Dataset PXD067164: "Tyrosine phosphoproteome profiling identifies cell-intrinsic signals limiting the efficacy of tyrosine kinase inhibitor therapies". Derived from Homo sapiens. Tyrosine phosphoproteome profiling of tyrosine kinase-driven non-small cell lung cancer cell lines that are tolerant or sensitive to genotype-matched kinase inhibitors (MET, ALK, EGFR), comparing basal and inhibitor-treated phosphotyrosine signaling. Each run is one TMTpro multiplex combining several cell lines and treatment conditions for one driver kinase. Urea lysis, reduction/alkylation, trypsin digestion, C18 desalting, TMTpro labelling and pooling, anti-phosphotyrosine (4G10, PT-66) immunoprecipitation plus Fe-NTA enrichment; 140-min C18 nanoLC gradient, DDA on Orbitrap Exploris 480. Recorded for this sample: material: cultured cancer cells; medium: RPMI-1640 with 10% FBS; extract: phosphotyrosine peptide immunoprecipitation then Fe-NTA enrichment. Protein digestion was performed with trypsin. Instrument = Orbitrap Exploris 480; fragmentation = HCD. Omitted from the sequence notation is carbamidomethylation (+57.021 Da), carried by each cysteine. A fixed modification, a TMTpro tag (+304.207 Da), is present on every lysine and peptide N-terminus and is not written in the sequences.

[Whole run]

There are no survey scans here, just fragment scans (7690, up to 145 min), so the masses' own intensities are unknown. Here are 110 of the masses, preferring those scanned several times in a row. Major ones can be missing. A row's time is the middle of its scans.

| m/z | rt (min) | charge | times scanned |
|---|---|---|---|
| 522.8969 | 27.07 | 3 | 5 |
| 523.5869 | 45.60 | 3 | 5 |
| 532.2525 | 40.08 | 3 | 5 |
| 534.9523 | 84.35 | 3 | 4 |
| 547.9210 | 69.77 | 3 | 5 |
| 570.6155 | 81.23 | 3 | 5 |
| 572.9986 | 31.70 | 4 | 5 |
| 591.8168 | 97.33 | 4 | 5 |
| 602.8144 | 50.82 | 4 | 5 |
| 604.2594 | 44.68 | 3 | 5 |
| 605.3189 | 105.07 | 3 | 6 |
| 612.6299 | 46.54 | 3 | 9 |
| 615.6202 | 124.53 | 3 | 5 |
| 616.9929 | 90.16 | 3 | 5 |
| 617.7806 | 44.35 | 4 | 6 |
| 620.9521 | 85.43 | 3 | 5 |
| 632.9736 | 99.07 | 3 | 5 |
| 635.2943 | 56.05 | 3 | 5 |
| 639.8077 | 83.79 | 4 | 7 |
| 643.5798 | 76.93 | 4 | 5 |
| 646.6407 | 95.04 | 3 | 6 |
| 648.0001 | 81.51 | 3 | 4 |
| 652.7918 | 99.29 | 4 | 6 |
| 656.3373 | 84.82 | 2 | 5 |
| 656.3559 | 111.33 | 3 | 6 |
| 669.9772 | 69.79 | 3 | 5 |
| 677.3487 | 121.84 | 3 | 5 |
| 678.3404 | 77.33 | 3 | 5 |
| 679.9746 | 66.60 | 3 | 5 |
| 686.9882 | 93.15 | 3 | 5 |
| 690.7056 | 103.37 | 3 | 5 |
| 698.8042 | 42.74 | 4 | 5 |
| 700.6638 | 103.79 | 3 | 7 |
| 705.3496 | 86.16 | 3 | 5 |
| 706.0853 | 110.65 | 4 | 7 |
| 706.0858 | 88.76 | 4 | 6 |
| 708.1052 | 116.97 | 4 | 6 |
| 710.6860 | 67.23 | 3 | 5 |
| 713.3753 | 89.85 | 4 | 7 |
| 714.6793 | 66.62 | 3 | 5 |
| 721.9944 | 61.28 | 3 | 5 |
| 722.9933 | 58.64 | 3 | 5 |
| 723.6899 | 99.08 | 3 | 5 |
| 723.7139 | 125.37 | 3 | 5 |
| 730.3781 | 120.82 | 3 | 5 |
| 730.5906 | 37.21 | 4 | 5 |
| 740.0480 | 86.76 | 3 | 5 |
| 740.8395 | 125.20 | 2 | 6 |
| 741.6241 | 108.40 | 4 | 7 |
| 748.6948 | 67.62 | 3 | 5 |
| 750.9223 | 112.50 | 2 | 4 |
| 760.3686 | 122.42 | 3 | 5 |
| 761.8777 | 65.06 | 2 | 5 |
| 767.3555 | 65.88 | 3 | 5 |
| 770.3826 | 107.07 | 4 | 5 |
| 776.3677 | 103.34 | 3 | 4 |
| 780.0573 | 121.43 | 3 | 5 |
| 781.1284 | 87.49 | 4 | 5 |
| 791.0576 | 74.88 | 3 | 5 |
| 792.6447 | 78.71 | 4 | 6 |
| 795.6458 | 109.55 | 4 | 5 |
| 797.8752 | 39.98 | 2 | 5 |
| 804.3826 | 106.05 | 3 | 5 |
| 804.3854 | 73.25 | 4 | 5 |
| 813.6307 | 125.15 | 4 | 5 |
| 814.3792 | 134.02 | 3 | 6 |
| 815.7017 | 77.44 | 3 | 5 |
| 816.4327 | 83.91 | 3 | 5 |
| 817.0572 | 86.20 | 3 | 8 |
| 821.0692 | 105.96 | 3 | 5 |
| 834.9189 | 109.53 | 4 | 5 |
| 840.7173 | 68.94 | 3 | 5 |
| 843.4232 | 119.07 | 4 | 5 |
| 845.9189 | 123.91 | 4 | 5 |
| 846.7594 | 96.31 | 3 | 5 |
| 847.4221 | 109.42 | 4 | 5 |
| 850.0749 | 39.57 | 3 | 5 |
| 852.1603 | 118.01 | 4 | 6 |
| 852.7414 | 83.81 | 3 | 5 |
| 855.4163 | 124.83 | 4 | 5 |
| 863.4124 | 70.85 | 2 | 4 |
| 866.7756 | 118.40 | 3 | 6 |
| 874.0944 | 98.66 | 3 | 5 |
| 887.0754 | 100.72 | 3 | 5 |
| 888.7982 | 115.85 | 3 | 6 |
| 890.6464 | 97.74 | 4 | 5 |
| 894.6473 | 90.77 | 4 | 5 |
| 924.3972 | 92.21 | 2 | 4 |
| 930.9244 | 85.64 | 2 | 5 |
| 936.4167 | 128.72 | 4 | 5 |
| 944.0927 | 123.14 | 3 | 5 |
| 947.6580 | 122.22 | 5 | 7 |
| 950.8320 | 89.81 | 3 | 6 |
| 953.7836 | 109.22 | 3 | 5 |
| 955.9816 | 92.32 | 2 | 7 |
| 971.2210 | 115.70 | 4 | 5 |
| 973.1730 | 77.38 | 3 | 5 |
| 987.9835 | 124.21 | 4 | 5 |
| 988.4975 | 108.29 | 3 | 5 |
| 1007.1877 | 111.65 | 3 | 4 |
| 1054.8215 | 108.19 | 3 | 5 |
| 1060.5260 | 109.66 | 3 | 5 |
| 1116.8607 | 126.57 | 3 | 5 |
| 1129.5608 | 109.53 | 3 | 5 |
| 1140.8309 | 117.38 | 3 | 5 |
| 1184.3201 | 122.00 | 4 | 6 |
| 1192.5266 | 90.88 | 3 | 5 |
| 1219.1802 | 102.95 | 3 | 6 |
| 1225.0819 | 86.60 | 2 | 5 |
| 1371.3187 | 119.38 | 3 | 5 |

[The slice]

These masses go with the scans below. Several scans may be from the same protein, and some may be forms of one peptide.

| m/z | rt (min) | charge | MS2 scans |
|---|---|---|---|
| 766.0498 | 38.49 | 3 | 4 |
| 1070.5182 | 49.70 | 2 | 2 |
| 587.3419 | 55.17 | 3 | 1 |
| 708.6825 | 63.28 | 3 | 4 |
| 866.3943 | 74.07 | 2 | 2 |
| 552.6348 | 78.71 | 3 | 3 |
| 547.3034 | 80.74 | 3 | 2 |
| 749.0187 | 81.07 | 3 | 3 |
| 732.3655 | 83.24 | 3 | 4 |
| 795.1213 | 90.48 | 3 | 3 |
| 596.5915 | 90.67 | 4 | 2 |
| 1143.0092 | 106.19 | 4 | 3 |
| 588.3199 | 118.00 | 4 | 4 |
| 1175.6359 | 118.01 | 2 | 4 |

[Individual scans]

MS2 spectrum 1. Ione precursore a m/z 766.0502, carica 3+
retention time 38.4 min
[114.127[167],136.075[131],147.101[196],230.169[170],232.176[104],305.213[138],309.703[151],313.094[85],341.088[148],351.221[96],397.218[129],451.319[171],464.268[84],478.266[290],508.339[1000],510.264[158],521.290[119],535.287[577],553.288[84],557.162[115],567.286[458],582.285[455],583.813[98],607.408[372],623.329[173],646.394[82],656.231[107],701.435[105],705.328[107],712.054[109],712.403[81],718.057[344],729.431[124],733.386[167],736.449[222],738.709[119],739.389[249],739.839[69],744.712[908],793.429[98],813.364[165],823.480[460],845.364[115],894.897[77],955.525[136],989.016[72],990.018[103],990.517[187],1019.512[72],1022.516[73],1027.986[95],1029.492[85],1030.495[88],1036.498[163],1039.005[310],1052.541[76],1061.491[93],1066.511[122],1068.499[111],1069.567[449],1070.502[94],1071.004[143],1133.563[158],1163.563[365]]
Identified fragments: 451.319 [y1 +K] | 508.339 [y2 +G] | 607.408 [y3 +V] | 736.449 [y4 +E] | 823.480 [y5 +S] | 1066.511 [y6 +Y[Phospho]] | 1163.563 [y7 +P] | 582.285 [y7^2] | 646.394 [b3 +RGQ] | 793.429 [b4 +M[Oxidation]] | 397.218 [b4^2] | 510.264 [b6^2 +PE] | 1133.563 [b7 +N] | 567.286 [b7^2] | 845.364 [b11^2] | 894.897 [b12^2 +V] | 729.431 [b4-64] | 955.525 [b6-64] | 1069.567 [b7-64] | 733.386 [prec-98^3] | 744.712 [prec-64^3] | 557.162 [int(PY[Phospho]SE)] | 656.231 [int(PY[Phospho]SEV)] | 136.075 [imm. Y] | 305.213 [tag ion]
Proposed sequence: RGQM[Oxidation]PENPY[Phospho]SEVGK - very high, 99%

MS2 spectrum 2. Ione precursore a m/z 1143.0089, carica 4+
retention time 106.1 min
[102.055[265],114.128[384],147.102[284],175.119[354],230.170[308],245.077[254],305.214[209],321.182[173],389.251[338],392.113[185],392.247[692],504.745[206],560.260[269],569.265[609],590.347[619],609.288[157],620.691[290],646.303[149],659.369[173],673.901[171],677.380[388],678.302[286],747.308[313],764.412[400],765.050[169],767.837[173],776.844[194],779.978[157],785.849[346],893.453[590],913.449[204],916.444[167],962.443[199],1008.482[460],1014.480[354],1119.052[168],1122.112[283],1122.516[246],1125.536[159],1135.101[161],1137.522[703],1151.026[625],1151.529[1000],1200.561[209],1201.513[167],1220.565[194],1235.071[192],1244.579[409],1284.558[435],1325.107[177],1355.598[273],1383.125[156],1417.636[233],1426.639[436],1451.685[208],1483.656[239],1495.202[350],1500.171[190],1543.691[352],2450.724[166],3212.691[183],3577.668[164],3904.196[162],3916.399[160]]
Identified fragments: 175.119 [y1 +R] | 389.251 [y3 +TI] | 747.308 [y5 +Y[Phospho]D] | 913.449 [y12^2] | 1014.480 [y14^2 +SD] | 1122.516 [y16^2 +SE] | 1151.026 [y17^2 +G] | 1200.561 [y18^2 +V] | 1383.125 [y21^2 +DYS] | 1426.639 [y22^2 +S] | 1500.171 [y23^2 +F] | 1543.691 [y24^2 +S] | 392.247 [b1 +S] | 590.347 [b3 +PT] | 677.380 [b4 +S] | 764.412 [b5 +S] | 893.453 [b6 +E] | 1008.482 [b7 +D] | 1137.522 [b8 +E] | 1284.558 [b9 +M[Oxidation]] | 1355.598 [b10 +A] | 1483.656 [b11 +Q] | 1201.513 [y9-18] | 962.443 [y13-17^2] | 1235.071 [y19-18^2] | 1417.636 [y22-18^2] | 659.369 [b4-18] | 1220.565 [b9-64] | 245.077 [int(ED)] | 392.113 [int(DEM[Oxidation])] | 102.055 [imm. E] | 305.214 [tag ion] | 1151.529 [y17^2 isotope]
Proposed sequence: SPTSSEDEM[Oxidation]AQSFSDYSVGSESDSSKEETIY[Phospho]DTIR - very high, 99%

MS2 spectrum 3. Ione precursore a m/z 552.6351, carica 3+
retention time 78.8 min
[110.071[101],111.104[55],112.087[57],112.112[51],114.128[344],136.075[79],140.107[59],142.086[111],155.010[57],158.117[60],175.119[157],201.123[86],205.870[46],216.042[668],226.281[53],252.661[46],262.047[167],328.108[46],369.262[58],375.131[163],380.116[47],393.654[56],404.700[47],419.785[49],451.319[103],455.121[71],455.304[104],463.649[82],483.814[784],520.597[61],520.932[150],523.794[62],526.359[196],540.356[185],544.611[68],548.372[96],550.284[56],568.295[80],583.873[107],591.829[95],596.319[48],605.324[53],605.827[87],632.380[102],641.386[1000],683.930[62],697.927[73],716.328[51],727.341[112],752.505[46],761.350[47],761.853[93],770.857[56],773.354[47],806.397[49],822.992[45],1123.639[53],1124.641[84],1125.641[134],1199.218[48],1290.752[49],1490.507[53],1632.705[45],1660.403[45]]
Identified fragments: 262.047 [y1 +Y[Phospho]] | 375.131 [y2 +L] | 369.262 [b1^2 +K] | 419.785 [b2^2 +T] | 455.304 [b3^2 +A] | 483.814 [b4^2 +G] | 540.356 [b5^2 +L] | 583.873 [b6^2 +S] | 641.386 [b7^2 +D] | 697.927 [b8^2 +L] | 632.380 [b7-18^2] | 136.075 [imm. Y] | 216.042 [imm. Y(ph)]
Proposed sequence: KTAGLSDLY[Phospho] - very high, 99%

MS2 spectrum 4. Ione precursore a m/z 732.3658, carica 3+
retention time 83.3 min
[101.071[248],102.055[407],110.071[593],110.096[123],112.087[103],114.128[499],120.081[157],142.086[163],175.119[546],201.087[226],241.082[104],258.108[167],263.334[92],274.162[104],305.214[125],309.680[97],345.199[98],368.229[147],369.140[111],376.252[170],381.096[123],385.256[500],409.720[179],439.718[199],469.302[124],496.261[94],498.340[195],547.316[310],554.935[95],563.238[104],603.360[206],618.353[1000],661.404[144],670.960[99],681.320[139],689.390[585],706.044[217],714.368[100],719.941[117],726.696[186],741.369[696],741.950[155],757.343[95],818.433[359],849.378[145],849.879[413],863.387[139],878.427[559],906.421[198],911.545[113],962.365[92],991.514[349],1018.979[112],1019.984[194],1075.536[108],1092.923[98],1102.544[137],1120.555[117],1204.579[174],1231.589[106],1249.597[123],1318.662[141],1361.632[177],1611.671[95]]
Identified fragments: 175.119 [y1 +R] | 385.256 [y3 +PI] | 498.340 [y4 +I] | 741.369 [y5 +Y[Phospho]] | 878.427 [y6 +H] | 439.718 [y6^2] | 991.514 [y7 +L] | 496.261 [y7^2] | 1120.555 [y8 +E] | 1249.597 [y9 +E] | 376.252 [b1 +A] | 547.316 [b4 +GGG] | 618.353 [b5 +A] | 689.390 [b6 +A] | 818.433 [b7 +E] | 1075.536 [b9 +QE] | 1204.579 [b10 +E] | 849.378 [b13^2 +LHY[Phospho]] | 368.229 [y3-17] | 1102.544 [y8-18] | 1231.589 [y9-18] | 726.696 [prec-17^3] | 201.087 [int(AE)] | 258.108 [int(EQ)] | 381.096 [int(HY[Phospho])] | 101.071 [imm. Q] | 102.055 [imm. E] | 110.071 [imm. H] | 112.087 [imm. R-17] | 305.214 [tag ion]
Proposed sequence: AGGGAAEQEELHY[Phospho]IPIR - very high, 99%

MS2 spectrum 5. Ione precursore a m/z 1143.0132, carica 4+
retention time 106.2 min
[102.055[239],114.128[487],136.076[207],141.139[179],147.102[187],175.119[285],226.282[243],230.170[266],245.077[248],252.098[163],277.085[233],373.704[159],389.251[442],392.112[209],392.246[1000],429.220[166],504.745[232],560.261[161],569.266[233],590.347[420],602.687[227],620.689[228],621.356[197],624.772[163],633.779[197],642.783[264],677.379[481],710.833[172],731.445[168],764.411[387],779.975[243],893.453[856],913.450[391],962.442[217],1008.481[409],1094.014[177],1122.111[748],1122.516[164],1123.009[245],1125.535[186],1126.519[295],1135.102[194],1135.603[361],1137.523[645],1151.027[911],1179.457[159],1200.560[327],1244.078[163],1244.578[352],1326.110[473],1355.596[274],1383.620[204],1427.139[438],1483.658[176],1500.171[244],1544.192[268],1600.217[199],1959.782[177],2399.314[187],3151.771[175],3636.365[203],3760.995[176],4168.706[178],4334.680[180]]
Same precursor as scan 2 and at about the same time. Shared peaks include that scan's b11, y1, y3, y12^2, y16^2, y17^2, y18^2 and y23^2.
Identified fragments: 175.119 [y1 +R] | 389.251 [y3 +TI] | 913.450 [y12^2] | 1122.516 [y16^2] | 1151.027 [y17^2 +G] | 1200.560 [y18^2 +V] | 1244.078 [y19^2 +S] | 1500.171 [y23^2] | 392.246 [b1 +S] | 590.347 [b3 +PT] | 677.379 [b4 +S] | 764.411 [b5 +S] | 893.453 [b6 +E] | 1008.481 [b7 +D] | 1137.523 [b8 +E] | 1355.596 [b10 +M[Oxidation]A] | 1483.658 [b11 +Q] | 962.442 [y13-17^2] | 245.077 [int(ED)] | 277.085 [int(EM[Oxidation])] | 392.112 [int(DEM[Oxidation])] | 102.055 [imm. E] | 136.076 [imm. Y] | 1123.009 [y16^2 isotope] | 1244.578 [y19^2 isotope]
Proposed sequence: SPTSSEDEM[Oxidation]AQSFSDYSVGSESDSSKEETIY[Phospho]DTIR - very high, 99%

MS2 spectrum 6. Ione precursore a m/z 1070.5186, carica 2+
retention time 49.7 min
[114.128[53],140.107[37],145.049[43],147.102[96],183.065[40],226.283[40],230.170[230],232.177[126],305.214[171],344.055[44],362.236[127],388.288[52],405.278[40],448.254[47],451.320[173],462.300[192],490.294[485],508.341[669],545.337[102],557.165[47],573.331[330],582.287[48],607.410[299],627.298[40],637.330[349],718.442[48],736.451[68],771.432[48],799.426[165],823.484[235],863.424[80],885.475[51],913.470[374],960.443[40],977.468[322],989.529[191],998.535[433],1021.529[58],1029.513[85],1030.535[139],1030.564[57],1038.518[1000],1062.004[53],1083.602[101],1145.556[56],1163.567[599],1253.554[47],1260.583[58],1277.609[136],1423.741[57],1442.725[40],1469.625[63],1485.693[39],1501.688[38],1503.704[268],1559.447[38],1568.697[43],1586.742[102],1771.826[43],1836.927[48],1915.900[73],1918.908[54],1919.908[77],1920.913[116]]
Relative to scan 1, the neutral mass is about 156.11 Da lighter. Recurring here: that scan's y1, y2, y3, y4, y5, y7 and y7^2. Shifted by that mass: scan 1's b3 to 490.294 (b2 here), b4 to 637.330 (b3 here), b7 to 977.468 (b6 here).
Identified fragments: 451.320 [y1 +K] | 508.341 [y2 +G] | 607.410 [y3 +V] | 736.451 [y4 +E] | 823.484 [y5 +S] | 1163.567 [y7 +PY[Phospho]] | 582.287 [y7^2] | 1277.609 [y8 +N] | 1503.704 [y10 +PE] | 362.236 [b1 +G] | 490.294 [b2 +Q] | 637.330 [b3 +M[Oxidation]] | 863.424 [b5 +PE] | 977.468 [b6 +N] | 718.442 [y4-18] | 1145.556 [y7-18] | 1260.583 [y8-17] | 1485.693 [y10-18] | 1586.742 [y11-64] | 573.331 [b3-64] | 799.426 [b5-64] | 913.470 [b6-64] | 960.443 [b6-17] | 1253.554 [b8-64] | 1469.625 [b10-64] | 1568.697 [b11-64] | 462.300 [a2] | 1021.529 [prec-98^2] | 1038.518 [prec-64^2] | 1062.004 [prec-17^2] | 557.165 [int(PY[Phospho]SE)] | 305.214 [tag ion]
Proposed sequence: GQM[Oxidation]PENPY[Phospho]SEVGK - very high, 99%

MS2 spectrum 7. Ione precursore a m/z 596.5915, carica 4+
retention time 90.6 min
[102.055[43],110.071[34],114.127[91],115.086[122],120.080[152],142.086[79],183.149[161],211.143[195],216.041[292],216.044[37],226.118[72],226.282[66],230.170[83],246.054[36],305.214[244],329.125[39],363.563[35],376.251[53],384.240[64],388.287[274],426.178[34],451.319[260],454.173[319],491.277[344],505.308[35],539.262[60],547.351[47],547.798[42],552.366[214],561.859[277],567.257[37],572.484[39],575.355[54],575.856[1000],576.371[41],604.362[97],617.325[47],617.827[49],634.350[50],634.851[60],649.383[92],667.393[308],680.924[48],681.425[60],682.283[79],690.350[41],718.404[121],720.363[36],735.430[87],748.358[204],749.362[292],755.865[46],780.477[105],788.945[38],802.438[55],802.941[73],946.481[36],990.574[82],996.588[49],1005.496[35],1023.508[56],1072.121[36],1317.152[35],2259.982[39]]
Identified fragments: 451.319 [y1 +K] | 552.366 [y2 +T] | 667.393 [y3 +D] | 780.477 [y4 +I] | 1023.508 [y5 +Y[Phospho]] | 617.325 [y7^2 +PL] | 376.251 [b1 +A] | 491.277 [b2 +D] | 604.362 [b3 +L] | 718.404 [b4 +N] | 575.856 [b5^2 +K] | 680.924 [b7^2 +PL] | 802.438 [b8^2 +Y[Phospho]] | 649.383 [y3-18] | 1005.496 [y5-18] | 576.371 [a3] | 454.173 [int(PLY[Phospho])] | 567.257 [int(PLY[Phospho]I)] | 682.283 [int(PLY[Phospho]ID)] | 216.041 [imm. Y(ph)] | 305.214 [tag ion] | 617.827 [y7^2 isotope] | 681.425 [b7^2 isotope] | 802.941 [b8^2 isotope]
Proposed sequence: ADLNKPLY[Phospho]IDTK - very high, 99%

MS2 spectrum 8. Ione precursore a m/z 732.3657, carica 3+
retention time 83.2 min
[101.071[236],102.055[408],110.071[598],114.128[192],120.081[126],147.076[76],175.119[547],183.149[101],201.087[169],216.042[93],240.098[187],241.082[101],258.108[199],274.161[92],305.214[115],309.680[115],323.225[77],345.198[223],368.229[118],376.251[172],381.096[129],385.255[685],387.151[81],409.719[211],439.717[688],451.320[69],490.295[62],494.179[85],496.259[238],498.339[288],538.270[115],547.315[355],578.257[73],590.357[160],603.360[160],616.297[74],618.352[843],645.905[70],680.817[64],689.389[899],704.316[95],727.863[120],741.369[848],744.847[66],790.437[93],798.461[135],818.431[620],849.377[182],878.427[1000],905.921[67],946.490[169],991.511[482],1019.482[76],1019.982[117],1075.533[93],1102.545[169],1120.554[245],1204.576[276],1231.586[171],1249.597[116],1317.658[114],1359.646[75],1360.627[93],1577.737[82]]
Same precursor as scan 4 and at about the same time. Shared peaks include that scan's y4, y5, y6, y6^2, y7, y7^2, y8 and y9.
Identified fragments: 175.119 [y1 +R] | 385.255 [y3 +PI] | 498.339 [y4 +I] | 741.369 [y5 +Y[Phospho]] | 878.427 [y6 +H] | 439.717 [y6^2] | 991.511 [y7 +L] | 496.259 [y7^2] | 1120.554 [y8 +E] | 1249.597 [y9 +E] | 1577.737 [y12 +AEQ] | 376.251 [b1 +A] | 490.295 [b3 +GG] | 547.315 [b4 +G] | 618.352 [b5 +A] | 689.389 [b6 +A] | 818.431 [b7 +E] | 946.490 [b8 +Q] | 1075.533 [b9 +E] | 1204.576 [b10 +E] | 1317.658 [b11 +L] | 727.863 [b12^2 +H] | 849.377 [b13^2 +Y[Phospho]] | 905.921 [b14^2 +I] | 368.229 [y3-17] | 1102.545 [y8-18] | 1231.586 [y9-18] | 616.297 [y9-18^2] | 1359.646 [y10-18] | 1360.627 [y10-17] | 680.817 [y10-17^2] | 744.847 [y11-18^2] | 590.357 [a5] | 790.437 [a7] | 201.087 [int(AE)] | 240.098 [int(EQ-18)] | 258.108 [int(EQ)] | 381.096 [int(HY[Phospho])] | 387.151 [int(EQE)] | 494.179 [int(LHY[Phospho])] | 101.071 [imm. Q] | 102.055 [imm. E] | 110.071 [imm. H] | 216.042 [imm. Y(ph)] | 305.214 [tag ion]
Proposed sequence: AGGGAAEQEELHY[Phospho]IPIR - very high, 99%

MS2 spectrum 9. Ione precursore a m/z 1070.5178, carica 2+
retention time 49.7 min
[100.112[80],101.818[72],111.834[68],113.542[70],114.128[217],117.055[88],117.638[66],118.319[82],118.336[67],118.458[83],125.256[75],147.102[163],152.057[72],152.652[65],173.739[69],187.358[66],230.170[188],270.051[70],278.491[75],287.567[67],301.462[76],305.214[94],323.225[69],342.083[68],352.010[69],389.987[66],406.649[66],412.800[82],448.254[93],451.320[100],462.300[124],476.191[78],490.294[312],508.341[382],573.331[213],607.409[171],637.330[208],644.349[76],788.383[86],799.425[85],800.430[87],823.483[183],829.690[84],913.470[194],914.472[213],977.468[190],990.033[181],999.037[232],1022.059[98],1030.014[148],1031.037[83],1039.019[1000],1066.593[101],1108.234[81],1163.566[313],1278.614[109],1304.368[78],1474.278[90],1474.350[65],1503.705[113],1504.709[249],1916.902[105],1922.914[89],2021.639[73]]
The same precursor as scan 6 and at about the same time. Shared peaks include scan 6's b3, b6, y1, y2, y3, y5, y7 and y10.
Identified fragments: 451.320 [y1 +K] | 508.341 [y2 +G] | 607.409 [y3 +V] | 823.483 [y5 +SE] | 1163.566 [y7 +PY[Phospho]] | 1503.705 [y10 +PEN] | 490.294 [b2 +GQ] | 637.330 [b3 +M[Oxidation]] | 977.468 [b6 +PEN] | 573.331 [b3-64] | 799.425 [b5-64] | 913.470 [b6-64] | 462.300 [a2] | 305.214 [tag ion] | 800.430 [b5-64 isotope] | 914.472 [b6-64 isotope]
Proposed sequence: GQM[Oxidation]PENPY[Phospho]SEVGK - very high, 99%

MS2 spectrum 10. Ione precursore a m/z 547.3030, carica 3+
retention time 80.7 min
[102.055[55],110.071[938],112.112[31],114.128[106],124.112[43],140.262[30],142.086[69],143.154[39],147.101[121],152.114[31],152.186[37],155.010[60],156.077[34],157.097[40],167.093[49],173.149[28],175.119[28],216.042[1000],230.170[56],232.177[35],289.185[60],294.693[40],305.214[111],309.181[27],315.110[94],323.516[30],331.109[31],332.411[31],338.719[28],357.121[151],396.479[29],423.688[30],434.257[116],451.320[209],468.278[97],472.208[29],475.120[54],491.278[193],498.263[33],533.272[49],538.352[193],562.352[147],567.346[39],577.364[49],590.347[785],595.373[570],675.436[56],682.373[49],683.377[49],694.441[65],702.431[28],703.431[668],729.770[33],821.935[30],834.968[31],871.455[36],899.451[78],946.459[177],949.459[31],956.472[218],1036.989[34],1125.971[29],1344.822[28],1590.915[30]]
Identified fragments: 451.320 [y1 +K] | 538.352 [y2 +S] | 595.373 [y3 +G] | 694.441 [y4 +V] | 434.257 [b1 +E] | 491.278 [b2 +G] | 590.347 [b3 +V] | 703.431 [b4 +L] | 946.459 [b5 +Y[Phospho]] | 577.364 [y3-18] | 289.185 [y3-18^2] | 338.719 [y4-18^2] | 562.352 [a3] | 675.436 [a4] | 157.097 [int(GV)] | 357.121 [int(LY[Phospho])] | 102.055 [imm. E] | 216.042 [imm. Y(ph)] | 305.214 [tag ion]
Proposed sequence: EGVLY[Phospho]VGSK - very high, 99%

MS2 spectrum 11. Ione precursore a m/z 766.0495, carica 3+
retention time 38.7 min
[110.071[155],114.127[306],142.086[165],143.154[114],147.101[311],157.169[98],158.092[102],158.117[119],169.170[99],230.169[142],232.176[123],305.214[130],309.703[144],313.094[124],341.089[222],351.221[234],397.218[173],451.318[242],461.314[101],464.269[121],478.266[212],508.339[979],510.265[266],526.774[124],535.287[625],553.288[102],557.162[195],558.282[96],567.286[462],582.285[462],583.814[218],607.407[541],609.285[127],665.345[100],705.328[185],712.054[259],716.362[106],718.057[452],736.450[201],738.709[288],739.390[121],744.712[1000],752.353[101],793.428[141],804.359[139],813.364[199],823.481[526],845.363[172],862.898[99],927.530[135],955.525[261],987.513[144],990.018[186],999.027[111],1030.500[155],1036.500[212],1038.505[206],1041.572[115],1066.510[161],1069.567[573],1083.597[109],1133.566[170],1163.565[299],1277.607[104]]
Same precursor as scan 1 and at about the same time. Shared peaks include that scan's y1, y2, y3, y4, y5, y6, y7 and y7^2.
Identified fragments: 451.318 [y1 +K] | 508.339 [y2 +G] | 607.407 [y3 +V] | 736.450 [y4 +E] | 823.481 [y5 +S] | 1066.510 [y6 +Y[Phospho]] | 1163.565 [y7 +P] | 582.285 [y7^2] | 1277.607 [y8 +N] | 752.353 [y10^2 +PE] | 461.314 [b1 +R] | 793.428 [b4 +GQM[Oxidation]] | 397.218 [b4^2] | 510.265 [b6^2 +PE] | 1133.566 [b7 +N] | 567.286 [b7^2] | 845.363 [b11^2] | 955.525 [b6-64] | 1069.567 [b7-64] | 558.282 [b7-18^2] | 744.712 [prec-64^3] | 557.162 [int(PY[Phospho]SE)] | 305.214 [tag ion]
Proposed sequence: RGQM[Oxidation]PENPY[Phospho]SEVGK - very high, 99%

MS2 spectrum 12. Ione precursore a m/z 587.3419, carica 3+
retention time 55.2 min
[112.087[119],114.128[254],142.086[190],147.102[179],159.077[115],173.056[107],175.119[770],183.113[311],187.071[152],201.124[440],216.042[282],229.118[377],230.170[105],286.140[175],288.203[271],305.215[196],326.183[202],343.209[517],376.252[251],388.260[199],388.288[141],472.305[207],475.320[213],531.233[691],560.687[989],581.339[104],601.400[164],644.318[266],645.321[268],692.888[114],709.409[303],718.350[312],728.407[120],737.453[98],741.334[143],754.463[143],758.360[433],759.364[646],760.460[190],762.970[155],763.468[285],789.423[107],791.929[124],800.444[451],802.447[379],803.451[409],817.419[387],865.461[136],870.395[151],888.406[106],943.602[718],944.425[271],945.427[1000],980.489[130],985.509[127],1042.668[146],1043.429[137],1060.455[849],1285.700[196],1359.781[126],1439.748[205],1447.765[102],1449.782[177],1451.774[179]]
Identified fragments: 175.119 [y1 +R] | 343.209 [y3 +PA] | 388.260 [y4^2 +K] | 943.602 [y6 +PA] | 472.305 [y6^2] | 1042.668 [y7 +V] | 1285.700 [y8 +Y[Phospho]] | 692.888 [y9^2 +V] | 376.252 [b1 +A] | 475.320 [b2 +V] | 718.350 [b3 +Y[Phospho]] | 817.419 [b4 +V] | 985.509 [b6 +PA] | 709.409 [b7^2 +K] | 326.183 [y3-17] | 789.423 [a4] | 581.339 [prec-18^3] | 601.400 [int(PAK)] | 112.087 [imm. R-17] | 216.042 [imm. Y(ph)] | 305.215 [tag ion]
Proposed sequence: AVY[Phospho]VPAKPAR - very high, 99%

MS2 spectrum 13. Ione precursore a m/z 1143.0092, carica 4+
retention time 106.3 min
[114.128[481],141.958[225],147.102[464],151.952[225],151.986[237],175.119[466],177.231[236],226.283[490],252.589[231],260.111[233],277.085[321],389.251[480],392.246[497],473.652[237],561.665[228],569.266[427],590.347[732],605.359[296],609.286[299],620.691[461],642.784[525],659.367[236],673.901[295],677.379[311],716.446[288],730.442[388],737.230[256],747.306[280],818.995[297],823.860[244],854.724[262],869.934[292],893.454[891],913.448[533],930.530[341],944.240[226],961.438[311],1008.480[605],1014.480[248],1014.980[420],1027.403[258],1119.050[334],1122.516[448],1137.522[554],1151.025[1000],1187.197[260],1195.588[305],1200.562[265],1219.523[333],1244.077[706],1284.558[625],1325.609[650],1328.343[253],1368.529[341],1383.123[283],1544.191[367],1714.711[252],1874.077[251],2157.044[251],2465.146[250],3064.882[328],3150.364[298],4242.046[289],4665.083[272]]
The same precursor as scan 2 and at about the same time. The peaks in common include scan 2's y3, y5, y12^2, y14^2, y16^2, y17^2, y18^2 and y21^2.
Identified fragments: 175.119 [y1 +R] | 389.251 [y3 +TI] | 747.306 [y5 +Y[Phospho]D] | 961.438 [y7 +TI] | 1219.523 [y9 +EE] | 869.934 [y11^2 +SK] | 913.448 [y12^2 +S] | 1014.480 [y14^2 +SD] | 1122.516 [y16^2 +SE] | 1151.025 [y17^2 +G] | 1200.562 [y18^2 +V] | 1244.077 [y19^2 +S] | 1325.609 [y20^2 +Y] | 1383.123 [y21^2 +D] | 392.246 [b1 +S] | 590.347 [b3 +PT] | 677.379 [b4 +S] | 893.454 [b6 +SE] | 1008.480 [b7 +D] | 1137.522 [b8 +E] | 1284.558 [b9 +M[Oxidation]] | 659.367 [b4-18] | 277.085 [int(EM[Oxidation])] | 1014.980 [y14^2 isotope]
Proposed sequence: SPTSSEDEM[Oxidation]AQSFSDYSVGSESDSSKEETIY[Phospho]DTIR - very high, 99%

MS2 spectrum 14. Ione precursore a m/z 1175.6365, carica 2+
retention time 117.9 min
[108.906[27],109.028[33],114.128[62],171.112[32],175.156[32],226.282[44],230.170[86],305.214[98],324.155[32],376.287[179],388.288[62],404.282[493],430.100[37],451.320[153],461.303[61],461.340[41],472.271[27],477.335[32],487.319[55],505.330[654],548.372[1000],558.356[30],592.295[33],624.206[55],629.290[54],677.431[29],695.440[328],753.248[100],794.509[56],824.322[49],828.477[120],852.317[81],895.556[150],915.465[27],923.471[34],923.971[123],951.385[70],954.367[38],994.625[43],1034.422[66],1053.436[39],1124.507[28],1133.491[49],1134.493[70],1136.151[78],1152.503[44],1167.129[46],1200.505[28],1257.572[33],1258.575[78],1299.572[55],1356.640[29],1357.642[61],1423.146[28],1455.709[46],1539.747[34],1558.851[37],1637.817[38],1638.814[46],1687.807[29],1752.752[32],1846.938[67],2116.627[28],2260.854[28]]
Identified fragments: 451.320 [y1 +K] | 548.372 [y2 +P] | 695.440 [y3 +F] | 794.509 [y4 +V] | 895.556 [y5 +T] | 994.625 [y6 +V] | 923.471 [y13^2] | 404.282 [b1 +V] | 505.330 [b2 +T] | 828.477 [b5 +PPE] | 1257.572 [b8 +GY[Phospho]E] | 1356.640 [b9 +V] | 1455.709 [b10 +V] | 677.431 [y3-18] | 487.319 [b2-18] | 1637.817 [b12-18] | 376.287 [a1] | 477.335 [a2] | 1167.129 [prec-17^2] | 324.155 [int(PPE)] | 430.100 [int(EGY[Phospho])] | 624.206 [int(PPEGY[Phospho])] | 753.248 [int(PPEGY[Phospho]E)] | 305.214 [tag ion] | 1638.814 [b12-18 isotope]
Proposed sequence: VTPPEGY[Phospho]EVVTVFPK - very high, 99%

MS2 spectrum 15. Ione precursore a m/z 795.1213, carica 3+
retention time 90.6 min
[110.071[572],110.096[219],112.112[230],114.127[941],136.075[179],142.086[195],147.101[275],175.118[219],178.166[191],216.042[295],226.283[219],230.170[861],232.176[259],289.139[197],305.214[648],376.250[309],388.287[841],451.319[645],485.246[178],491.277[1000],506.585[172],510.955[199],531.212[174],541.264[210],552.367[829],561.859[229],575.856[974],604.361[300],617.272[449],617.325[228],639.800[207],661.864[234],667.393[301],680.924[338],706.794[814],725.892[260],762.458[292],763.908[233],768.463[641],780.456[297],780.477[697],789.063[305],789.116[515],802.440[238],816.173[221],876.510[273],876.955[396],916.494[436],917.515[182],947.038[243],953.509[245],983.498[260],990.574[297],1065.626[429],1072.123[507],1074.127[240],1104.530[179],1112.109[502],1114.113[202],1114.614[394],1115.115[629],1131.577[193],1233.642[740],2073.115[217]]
Same neutral mass as scan 7, at another charge and at about the same time. Shared peaks include that scan's b5^2, b7^2, b8^2, y1, y2, y3, y4 and y7^2.
Identified fragments: 451.319 [y1 +K] | 552.367 [y2 +T] | 667.393 [y3 +D] | 780.477 [y4 +I] | 1233.642 [y7 +PLY[Phospho]] | 617.325 [y7^2] | 947.038 [y10^2 +LNK] | 376.250 [b1 +A] | 491.277 [b2 +D] | 604.361 [b3 +L] | 575.856 [b5^2 +NK] | 680.924 [b7^2 +PL] | 802.440 [b8^2 +Y[Phospho]] | 916.494 [b10^2 +ID] | 762.458 [prec-98^3] | 789.116 [prec-18^3] | 136.075 [imm. Y] | 216.042 [imm. Y(ph)] | 305.214 [tag ion]
Proposed sequence: ADLNKPLY[Phospho]IDTK - very high, 99%

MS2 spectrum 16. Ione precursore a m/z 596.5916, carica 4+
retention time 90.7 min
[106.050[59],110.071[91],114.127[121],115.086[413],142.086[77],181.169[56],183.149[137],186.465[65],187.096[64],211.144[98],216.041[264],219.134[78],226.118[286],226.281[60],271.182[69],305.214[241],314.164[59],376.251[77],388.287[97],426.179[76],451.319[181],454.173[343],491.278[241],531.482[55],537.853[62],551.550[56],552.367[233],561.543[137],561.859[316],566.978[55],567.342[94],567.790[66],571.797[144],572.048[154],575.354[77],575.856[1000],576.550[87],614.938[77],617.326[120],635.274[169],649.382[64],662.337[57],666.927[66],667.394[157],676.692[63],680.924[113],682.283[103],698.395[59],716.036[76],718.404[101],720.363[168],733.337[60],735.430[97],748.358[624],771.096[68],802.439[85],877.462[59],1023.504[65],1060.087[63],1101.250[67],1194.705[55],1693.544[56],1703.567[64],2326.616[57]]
Same precursor as scan 7 and at about the same time. Shared peaks include scan 7's b5^2, b7^2, b8^2, y1, y2, y3, y5 and y7^2.
Identified fragments: 451.319 [y1 +K] | 552.367 [y2 +T] | 667.394 [y3 +D] | 1023.504 [y5 +Y[Phospho]I] | 617.326 [y7^2 +PL] | 376.251 [b1 +A] | 491.278 [b2 +D] | 718.404 [b4 +LN] | 575.856 [b5^2 +K] | 680.924 [b7^2 +PL] | 802.439 [b8^2 +Y[Phospho]] | 649.382 [y3-18] | 567.342 [b5-17^2] | 454.173 [int(PLY[Phospho])] | 682.283 [int(PLY[Phospho]ID)] | 216.041 [imm. Y(ph)] | 305.214 [tag ion]
Proposed sequence: ADLNKPLY[Phospho]IDTK - very high, 99%

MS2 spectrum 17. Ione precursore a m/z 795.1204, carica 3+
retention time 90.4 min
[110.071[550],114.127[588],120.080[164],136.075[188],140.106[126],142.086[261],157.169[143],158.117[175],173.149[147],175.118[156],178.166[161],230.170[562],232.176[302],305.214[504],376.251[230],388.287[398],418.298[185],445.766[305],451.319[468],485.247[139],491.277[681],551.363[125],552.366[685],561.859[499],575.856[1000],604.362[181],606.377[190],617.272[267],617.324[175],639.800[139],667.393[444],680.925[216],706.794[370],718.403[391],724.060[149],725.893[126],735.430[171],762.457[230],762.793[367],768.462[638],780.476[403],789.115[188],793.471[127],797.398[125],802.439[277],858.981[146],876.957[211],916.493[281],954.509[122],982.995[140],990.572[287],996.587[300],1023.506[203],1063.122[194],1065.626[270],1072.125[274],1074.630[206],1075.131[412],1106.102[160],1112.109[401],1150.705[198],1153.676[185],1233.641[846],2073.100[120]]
The same neutral mass as scan 16, at another charge and at about the same time. Recurring here: that scan's b5^2, b7^2, b8^2, y1, y2, y3, y5 and y7^2.
Identified fragments: 451.319 [y1 +K] | 552.366 [y2 +T] | 667.393 [y3 +D] | 780.476 [y4 +I] | 1023.506 [y5 +Y[Phospho]] | 1233.641 [y7 +PL] | 617.324 [y7^2] | 376.251 [b1 +A] | 491.277 [b2 +D] | 604.362 [b3 +L] | 718.403 [b4 +N] | 1150.705 [b5 +K] | 575.856 [b5^2] | 680.925 [b7^2 +PL] | 802.439 [b8^2 +Y[Phospho]] | 858.981 [b9^2 +I] | 916.493 [b10^2 +D] | 762.457 [prec-98^3] | 789.115 [prec-18^3] | 136.075 [imm. Y] | 305.214 [tag ion] | 762.793 [prec-98^3 isotope]
Proposed sequence: ADLNKPLY[Phospho]IDTK - very high, 99%

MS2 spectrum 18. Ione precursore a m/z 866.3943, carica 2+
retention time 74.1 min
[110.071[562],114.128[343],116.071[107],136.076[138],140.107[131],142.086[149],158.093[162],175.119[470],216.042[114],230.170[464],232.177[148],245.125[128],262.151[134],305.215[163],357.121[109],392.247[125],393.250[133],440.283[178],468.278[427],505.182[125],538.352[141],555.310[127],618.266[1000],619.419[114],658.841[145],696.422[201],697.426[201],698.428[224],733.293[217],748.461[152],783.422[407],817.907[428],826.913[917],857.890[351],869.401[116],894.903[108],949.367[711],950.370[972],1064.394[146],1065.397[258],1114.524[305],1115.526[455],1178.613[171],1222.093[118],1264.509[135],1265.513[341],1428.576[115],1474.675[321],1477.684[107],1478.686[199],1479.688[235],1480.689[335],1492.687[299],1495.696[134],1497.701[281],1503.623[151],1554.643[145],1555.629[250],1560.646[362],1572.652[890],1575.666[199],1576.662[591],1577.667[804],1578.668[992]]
Identified fragments: 175.119 [y1 +R] | 262.151 [y2 +S] | 505.182 [y3 +Y[Phospho]] | 618.266 [y4 +L] | 733.293 [y5 +D] | 949.367 [y7 +SE] | 1064.394 [y8 +D] | 1264.509 [y10 +SL] | 468.278 [b1 +Y] | 555.310 [b2 +S] | 783.422 [b4 +LD] | 1114.524 [b7 +SED] | 158.093 [y1-17] | 245.125 [y2-17] | 440.283 [a1] | 136.076 [imm. Y] | 216.042 [imm. Y(ph)] | 305.215 [tag ion]
Proposed sequence: YSLDSEDLY[Phospho]SR - very high, 99%

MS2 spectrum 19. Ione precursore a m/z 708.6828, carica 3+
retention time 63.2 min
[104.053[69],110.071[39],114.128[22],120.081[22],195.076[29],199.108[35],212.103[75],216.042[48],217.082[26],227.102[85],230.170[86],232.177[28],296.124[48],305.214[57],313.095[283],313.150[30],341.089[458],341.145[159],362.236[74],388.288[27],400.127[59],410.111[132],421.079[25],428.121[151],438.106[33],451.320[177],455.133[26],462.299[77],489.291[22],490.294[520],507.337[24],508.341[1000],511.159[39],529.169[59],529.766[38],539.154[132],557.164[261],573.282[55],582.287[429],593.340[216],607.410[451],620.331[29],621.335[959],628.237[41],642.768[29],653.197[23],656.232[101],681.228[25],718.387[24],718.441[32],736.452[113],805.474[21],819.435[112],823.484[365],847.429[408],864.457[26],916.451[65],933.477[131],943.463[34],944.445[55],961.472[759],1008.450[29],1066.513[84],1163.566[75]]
Against scan 9, the neutral mass is about 15.99 Da lighter. The peaks in common include scan 9's b2, y1, y2, y3, y5 and y7. Shifted by that mass: that scan's b3 to 621.335, b6 to 961.472.
Identified fragments: 451.320 [y1 +K] | 508.341 [y2 +G] | 607.410 [y3 +V] | 736.452 [y4 +E] | 823.484 [y5 +S] | 1066.513 [y6 +Y[Phospho]] | 1163.566 [y7 +P] | 582.287 [y7^2] | 362.236 [b1 +G] | 490.294 [b2 +Q] | 621.335 [b3 +M] | 718.387 [b4 +P] | 847.429 [b5 +E] | 961.472 [b6 +N] | 718.441 [y4-18] | 805.474 [y5-18] | 573.282 [y7-18^2] | 943.463 [b6-18] | 944.445 [b6-17] | 462.299 [a2] | 593.340 [a3] | 819.435 [a5] | 933.477 [a6] | 199.108 [int(PE-28)] | 212.103 [int(NP)] | 217.082 [int(SE)] | 227.102 [int(PE)] | 313.095 [int(PY[Phospho]-28)] | 341.089 [int(PY[Phospho])] | 341.145 [int(PEN)] | 410.111 [int(PY[Phospho]S-18)] | 428.121 [int(PY[Phospho]S)] | 455.133 [int(NPY[Phospho])] | 557.164 [int(PY[Phospho]SE)] | 656.232 [int(PY[Phospho]SEV)] | 681.228 [int(PENPY[Phospho])] | 104.053 [imm. M] | 216.042 [imm. Y(ph)] | 305.214 [tag ion]
Proposed sequence: GQMPENPY[Phospho]SEVGK - very high, 99%

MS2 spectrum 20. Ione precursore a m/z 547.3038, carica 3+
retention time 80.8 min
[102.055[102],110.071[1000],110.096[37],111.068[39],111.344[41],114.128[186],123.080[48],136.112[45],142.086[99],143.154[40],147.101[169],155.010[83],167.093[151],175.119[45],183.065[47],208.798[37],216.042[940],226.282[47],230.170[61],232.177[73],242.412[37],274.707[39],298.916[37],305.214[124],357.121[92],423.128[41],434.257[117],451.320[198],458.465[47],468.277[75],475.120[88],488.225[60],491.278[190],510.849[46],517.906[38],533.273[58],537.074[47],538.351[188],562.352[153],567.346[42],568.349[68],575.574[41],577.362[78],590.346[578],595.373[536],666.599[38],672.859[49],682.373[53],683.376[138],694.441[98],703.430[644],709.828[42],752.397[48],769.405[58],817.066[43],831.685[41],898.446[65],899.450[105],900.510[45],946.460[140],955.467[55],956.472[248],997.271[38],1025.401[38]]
The same precursor as scan 10 and at about the same time. Recurring here: that scan's b2, b3, b4, b5, y1, y2, y3 and y4.
Identified fragments: 451.320 [y1 +K] | 538.351 [y2 +S] | 595.373 [y3 +G] | 694.441 [y4 +V] | 434.257 [b1 +E] | 491.278 [b2 +G] | 590.346 [b3 +V] | 703.430 [b4 +L] | 946.460 [b5 +Y[Phospho]] | 577.362 [y3-18] | 562.352 [a3] | 102.055 [imm. E] | 216.042 [imm. Y(ph)] | 305.214 [tag ion]
Proposed sequence: EGVLY[Phospho]VGSK - very high, 99%

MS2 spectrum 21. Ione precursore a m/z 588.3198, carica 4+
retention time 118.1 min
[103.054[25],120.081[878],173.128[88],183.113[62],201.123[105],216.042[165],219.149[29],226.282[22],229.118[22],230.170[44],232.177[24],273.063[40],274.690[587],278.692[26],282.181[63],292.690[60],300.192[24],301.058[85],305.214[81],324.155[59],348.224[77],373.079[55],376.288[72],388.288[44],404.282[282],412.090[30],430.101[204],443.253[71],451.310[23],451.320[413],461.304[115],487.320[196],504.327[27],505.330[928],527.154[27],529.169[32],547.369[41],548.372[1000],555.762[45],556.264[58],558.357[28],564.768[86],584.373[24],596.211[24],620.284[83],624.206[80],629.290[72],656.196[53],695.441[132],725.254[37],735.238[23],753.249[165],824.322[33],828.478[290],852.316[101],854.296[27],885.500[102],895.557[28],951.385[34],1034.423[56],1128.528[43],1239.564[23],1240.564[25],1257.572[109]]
The same neutral mass as scan 14, in a different charge state and at about the same time. The peaks in common include scan 14's b1, b2, b5, b8, y1, y2, y3 and y5.
Identified fragments: 451.320 [y1 +K] | 548.372 [y2 +P] | 274.690 [y2^2] | 695.441 [y3 +F] | 348.224 [y3^2] | 895.557 [y5 +TV] | 404.282 [b1 +V] | 505.330 [b2 +T] | 828.478 [b5 +PPE] | 885.500 [b6 +G] | 1128.528 [b7 +Y[Phospho]] | 1257.572 [b8 +E] | 487.320 [b2-18] | 584.373 [b3-18] | 1239.564 [b8-18] | 376.288 [a1] | 173.128 [int(VT-28)] | 183.113 [int(VT-18)] | 201.123 [int(VT)] | 229.118 [int(EV)] | 273.063 [int(GY[Phospho]-28)] | 282.181 [int(VVT-18)] | 300.192 [int(VVT)] | 301.058 [int(GY[Phospho])] | 324.155 [int(PPE)] | 373.079 [int(Y[Phospho]E)] | 412.090 [int(EGY[Phospho]-18)] | 430.101 [int(EGY[Phospho])] | 527.154 [int(PEGY[Phospho])] | 529.169 [int(GY[Phospho]EV)] | 624.206 [int(PPEGY[Phospho])] | 656.196 [int(PEGY[Phospho]E)] | 753.249 [int(PPEGY[Phospho]E)] | 120.081 [imm. F] | 216.042 [imm. Y(ph)] | 305.214 [tag ion] | 1240.564 [b8-18 isotope]
Proposed sequence: VTPPEGY[Phospho]EVVTVFPK - very high, 99%

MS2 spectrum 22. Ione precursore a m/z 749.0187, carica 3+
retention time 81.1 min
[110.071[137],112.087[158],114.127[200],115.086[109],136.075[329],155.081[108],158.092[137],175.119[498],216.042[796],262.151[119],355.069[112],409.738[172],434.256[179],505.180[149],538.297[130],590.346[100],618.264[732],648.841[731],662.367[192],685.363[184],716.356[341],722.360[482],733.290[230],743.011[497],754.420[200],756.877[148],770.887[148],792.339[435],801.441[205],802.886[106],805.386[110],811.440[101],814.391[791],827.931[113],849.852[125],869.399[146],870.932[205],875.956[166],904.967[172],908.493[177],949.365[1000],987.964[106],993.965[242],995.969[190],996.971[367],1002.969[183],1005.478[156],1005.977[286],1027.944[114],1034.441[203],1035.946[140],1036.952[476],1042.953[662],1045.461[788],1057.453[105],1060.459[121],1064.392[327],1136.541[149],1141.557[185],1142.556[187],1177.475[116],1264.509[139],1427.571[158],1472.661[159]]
Against scan 18, the neutral mass is about 513.26 Da heavier. Recurring here: that scan's y1, y2, y3, y4, y5, y7, y8 and y10.
Identified fragments: 175.119 [y1 +R] | 262.151 [y2 +S] | 505.180 [y3 +Y[Phospho]] | 618.264 [y4 +L] | 733.290 [y5 +D] | 949.365 [y7 +SE] | 1064.392 [y8 +D] | 1177.475 [y9 +L] | 1264.509 [y10 +S] | 1427.571 [y11 +Y] | 792.339 [y12^2 +R] | 849.852 [y13^2 +D] | 434.256 [b1 +E] | 662.367 [b3 +LD] | 409.738 [b4^2 +R] | 648.841 [b8^2] | 756.877 [b10^2 +SE] | 814.391 [b11^2 +D] | 870.932 [b12^2 +L] | 158.092 [y1-17] | 801.441 [b4-17] | 805.386 [b11-18^2] | 716.356 [prec-98^3] | 743.011 [prec-18^3] | 112.087 [imm. R-17] | 136.075 [imm. Y] | 216.042 [imm. Y(ph)]
Proposed sequence: ELDRYSLDSEDLY[Phospho]SR - very high, 99%

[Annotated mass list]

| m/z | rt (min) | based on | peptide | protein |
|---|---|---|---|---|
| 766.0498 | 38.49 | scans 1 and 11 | RGQM[Oxidation]PENPY[Phospho]SEVGK | SHANK2 |
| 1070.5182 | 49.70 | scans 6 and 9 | GQM[Oxidation]PENPY[Phospho]SEVGK | SHANK2 |
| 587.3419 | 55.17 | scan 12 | AVY[Phospho]VPAKPAR | SHANK2 |
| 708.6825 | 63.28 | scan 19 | GQMPENPY[Phospho]SEVGK | SHANK2 |
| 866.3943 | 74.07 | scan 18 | YSLDSEDLY[Phospho]SR | SHANK2 |
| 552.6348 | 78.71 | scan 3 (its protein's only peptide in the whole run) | KTAGLSDLY[Phospho] | TSG101 (rests on one peptide) |
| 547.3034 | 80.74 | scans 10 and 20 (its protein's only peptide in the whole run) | EGVLY[Phospho]VGSK | SNCA (or a close relative) (rests on one peptide) |
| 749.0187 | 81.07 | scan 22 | ELDRYSLDSEDLY[Phospho]SR | SHANK2 |
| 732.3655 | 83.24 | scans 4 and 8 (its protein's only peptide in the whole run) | AGGGAAEQEELHY[Phospho]IPIR | NEK9 (rests on one peptide) |
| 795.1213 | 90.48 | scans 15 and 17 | ADLNKPLY[Phospho]IDTK | SHANK2 |
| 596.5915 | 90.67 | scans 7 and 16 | ADLNKPLY[Phospho]IDTK | SHANK2 |
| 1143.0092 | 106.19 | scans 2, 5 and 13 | SPTSSEDEM[Oxidation]AQSFSDYSVGSESDSSKEETIY[Phospho]DTIR | SHANK2 |
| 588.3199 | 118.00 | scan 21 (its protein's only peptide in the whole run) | VTPPEGY[Phospho]EVVTVFPK | PDLIM1 (rests on one peptide) |
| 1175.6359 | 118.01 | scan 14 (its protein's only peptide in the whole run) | VTPPEGY[Phospho]EVVTVFPK | PDLIM1 (rests on one peptide) |

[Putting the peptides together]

- Scans 1, 2, 5, 6, 7, 9, 11, 12, 13, 15, 16, 17, 18, 19 and 22: 7 peptides of SH3 and multiple ankyrin repeat domains protein 2 (SHANK2, Q9UPX8). These scans cover residues 4-38, 955-969, 981-994, 999-1008 and 1241-1252 of its 1849 residues.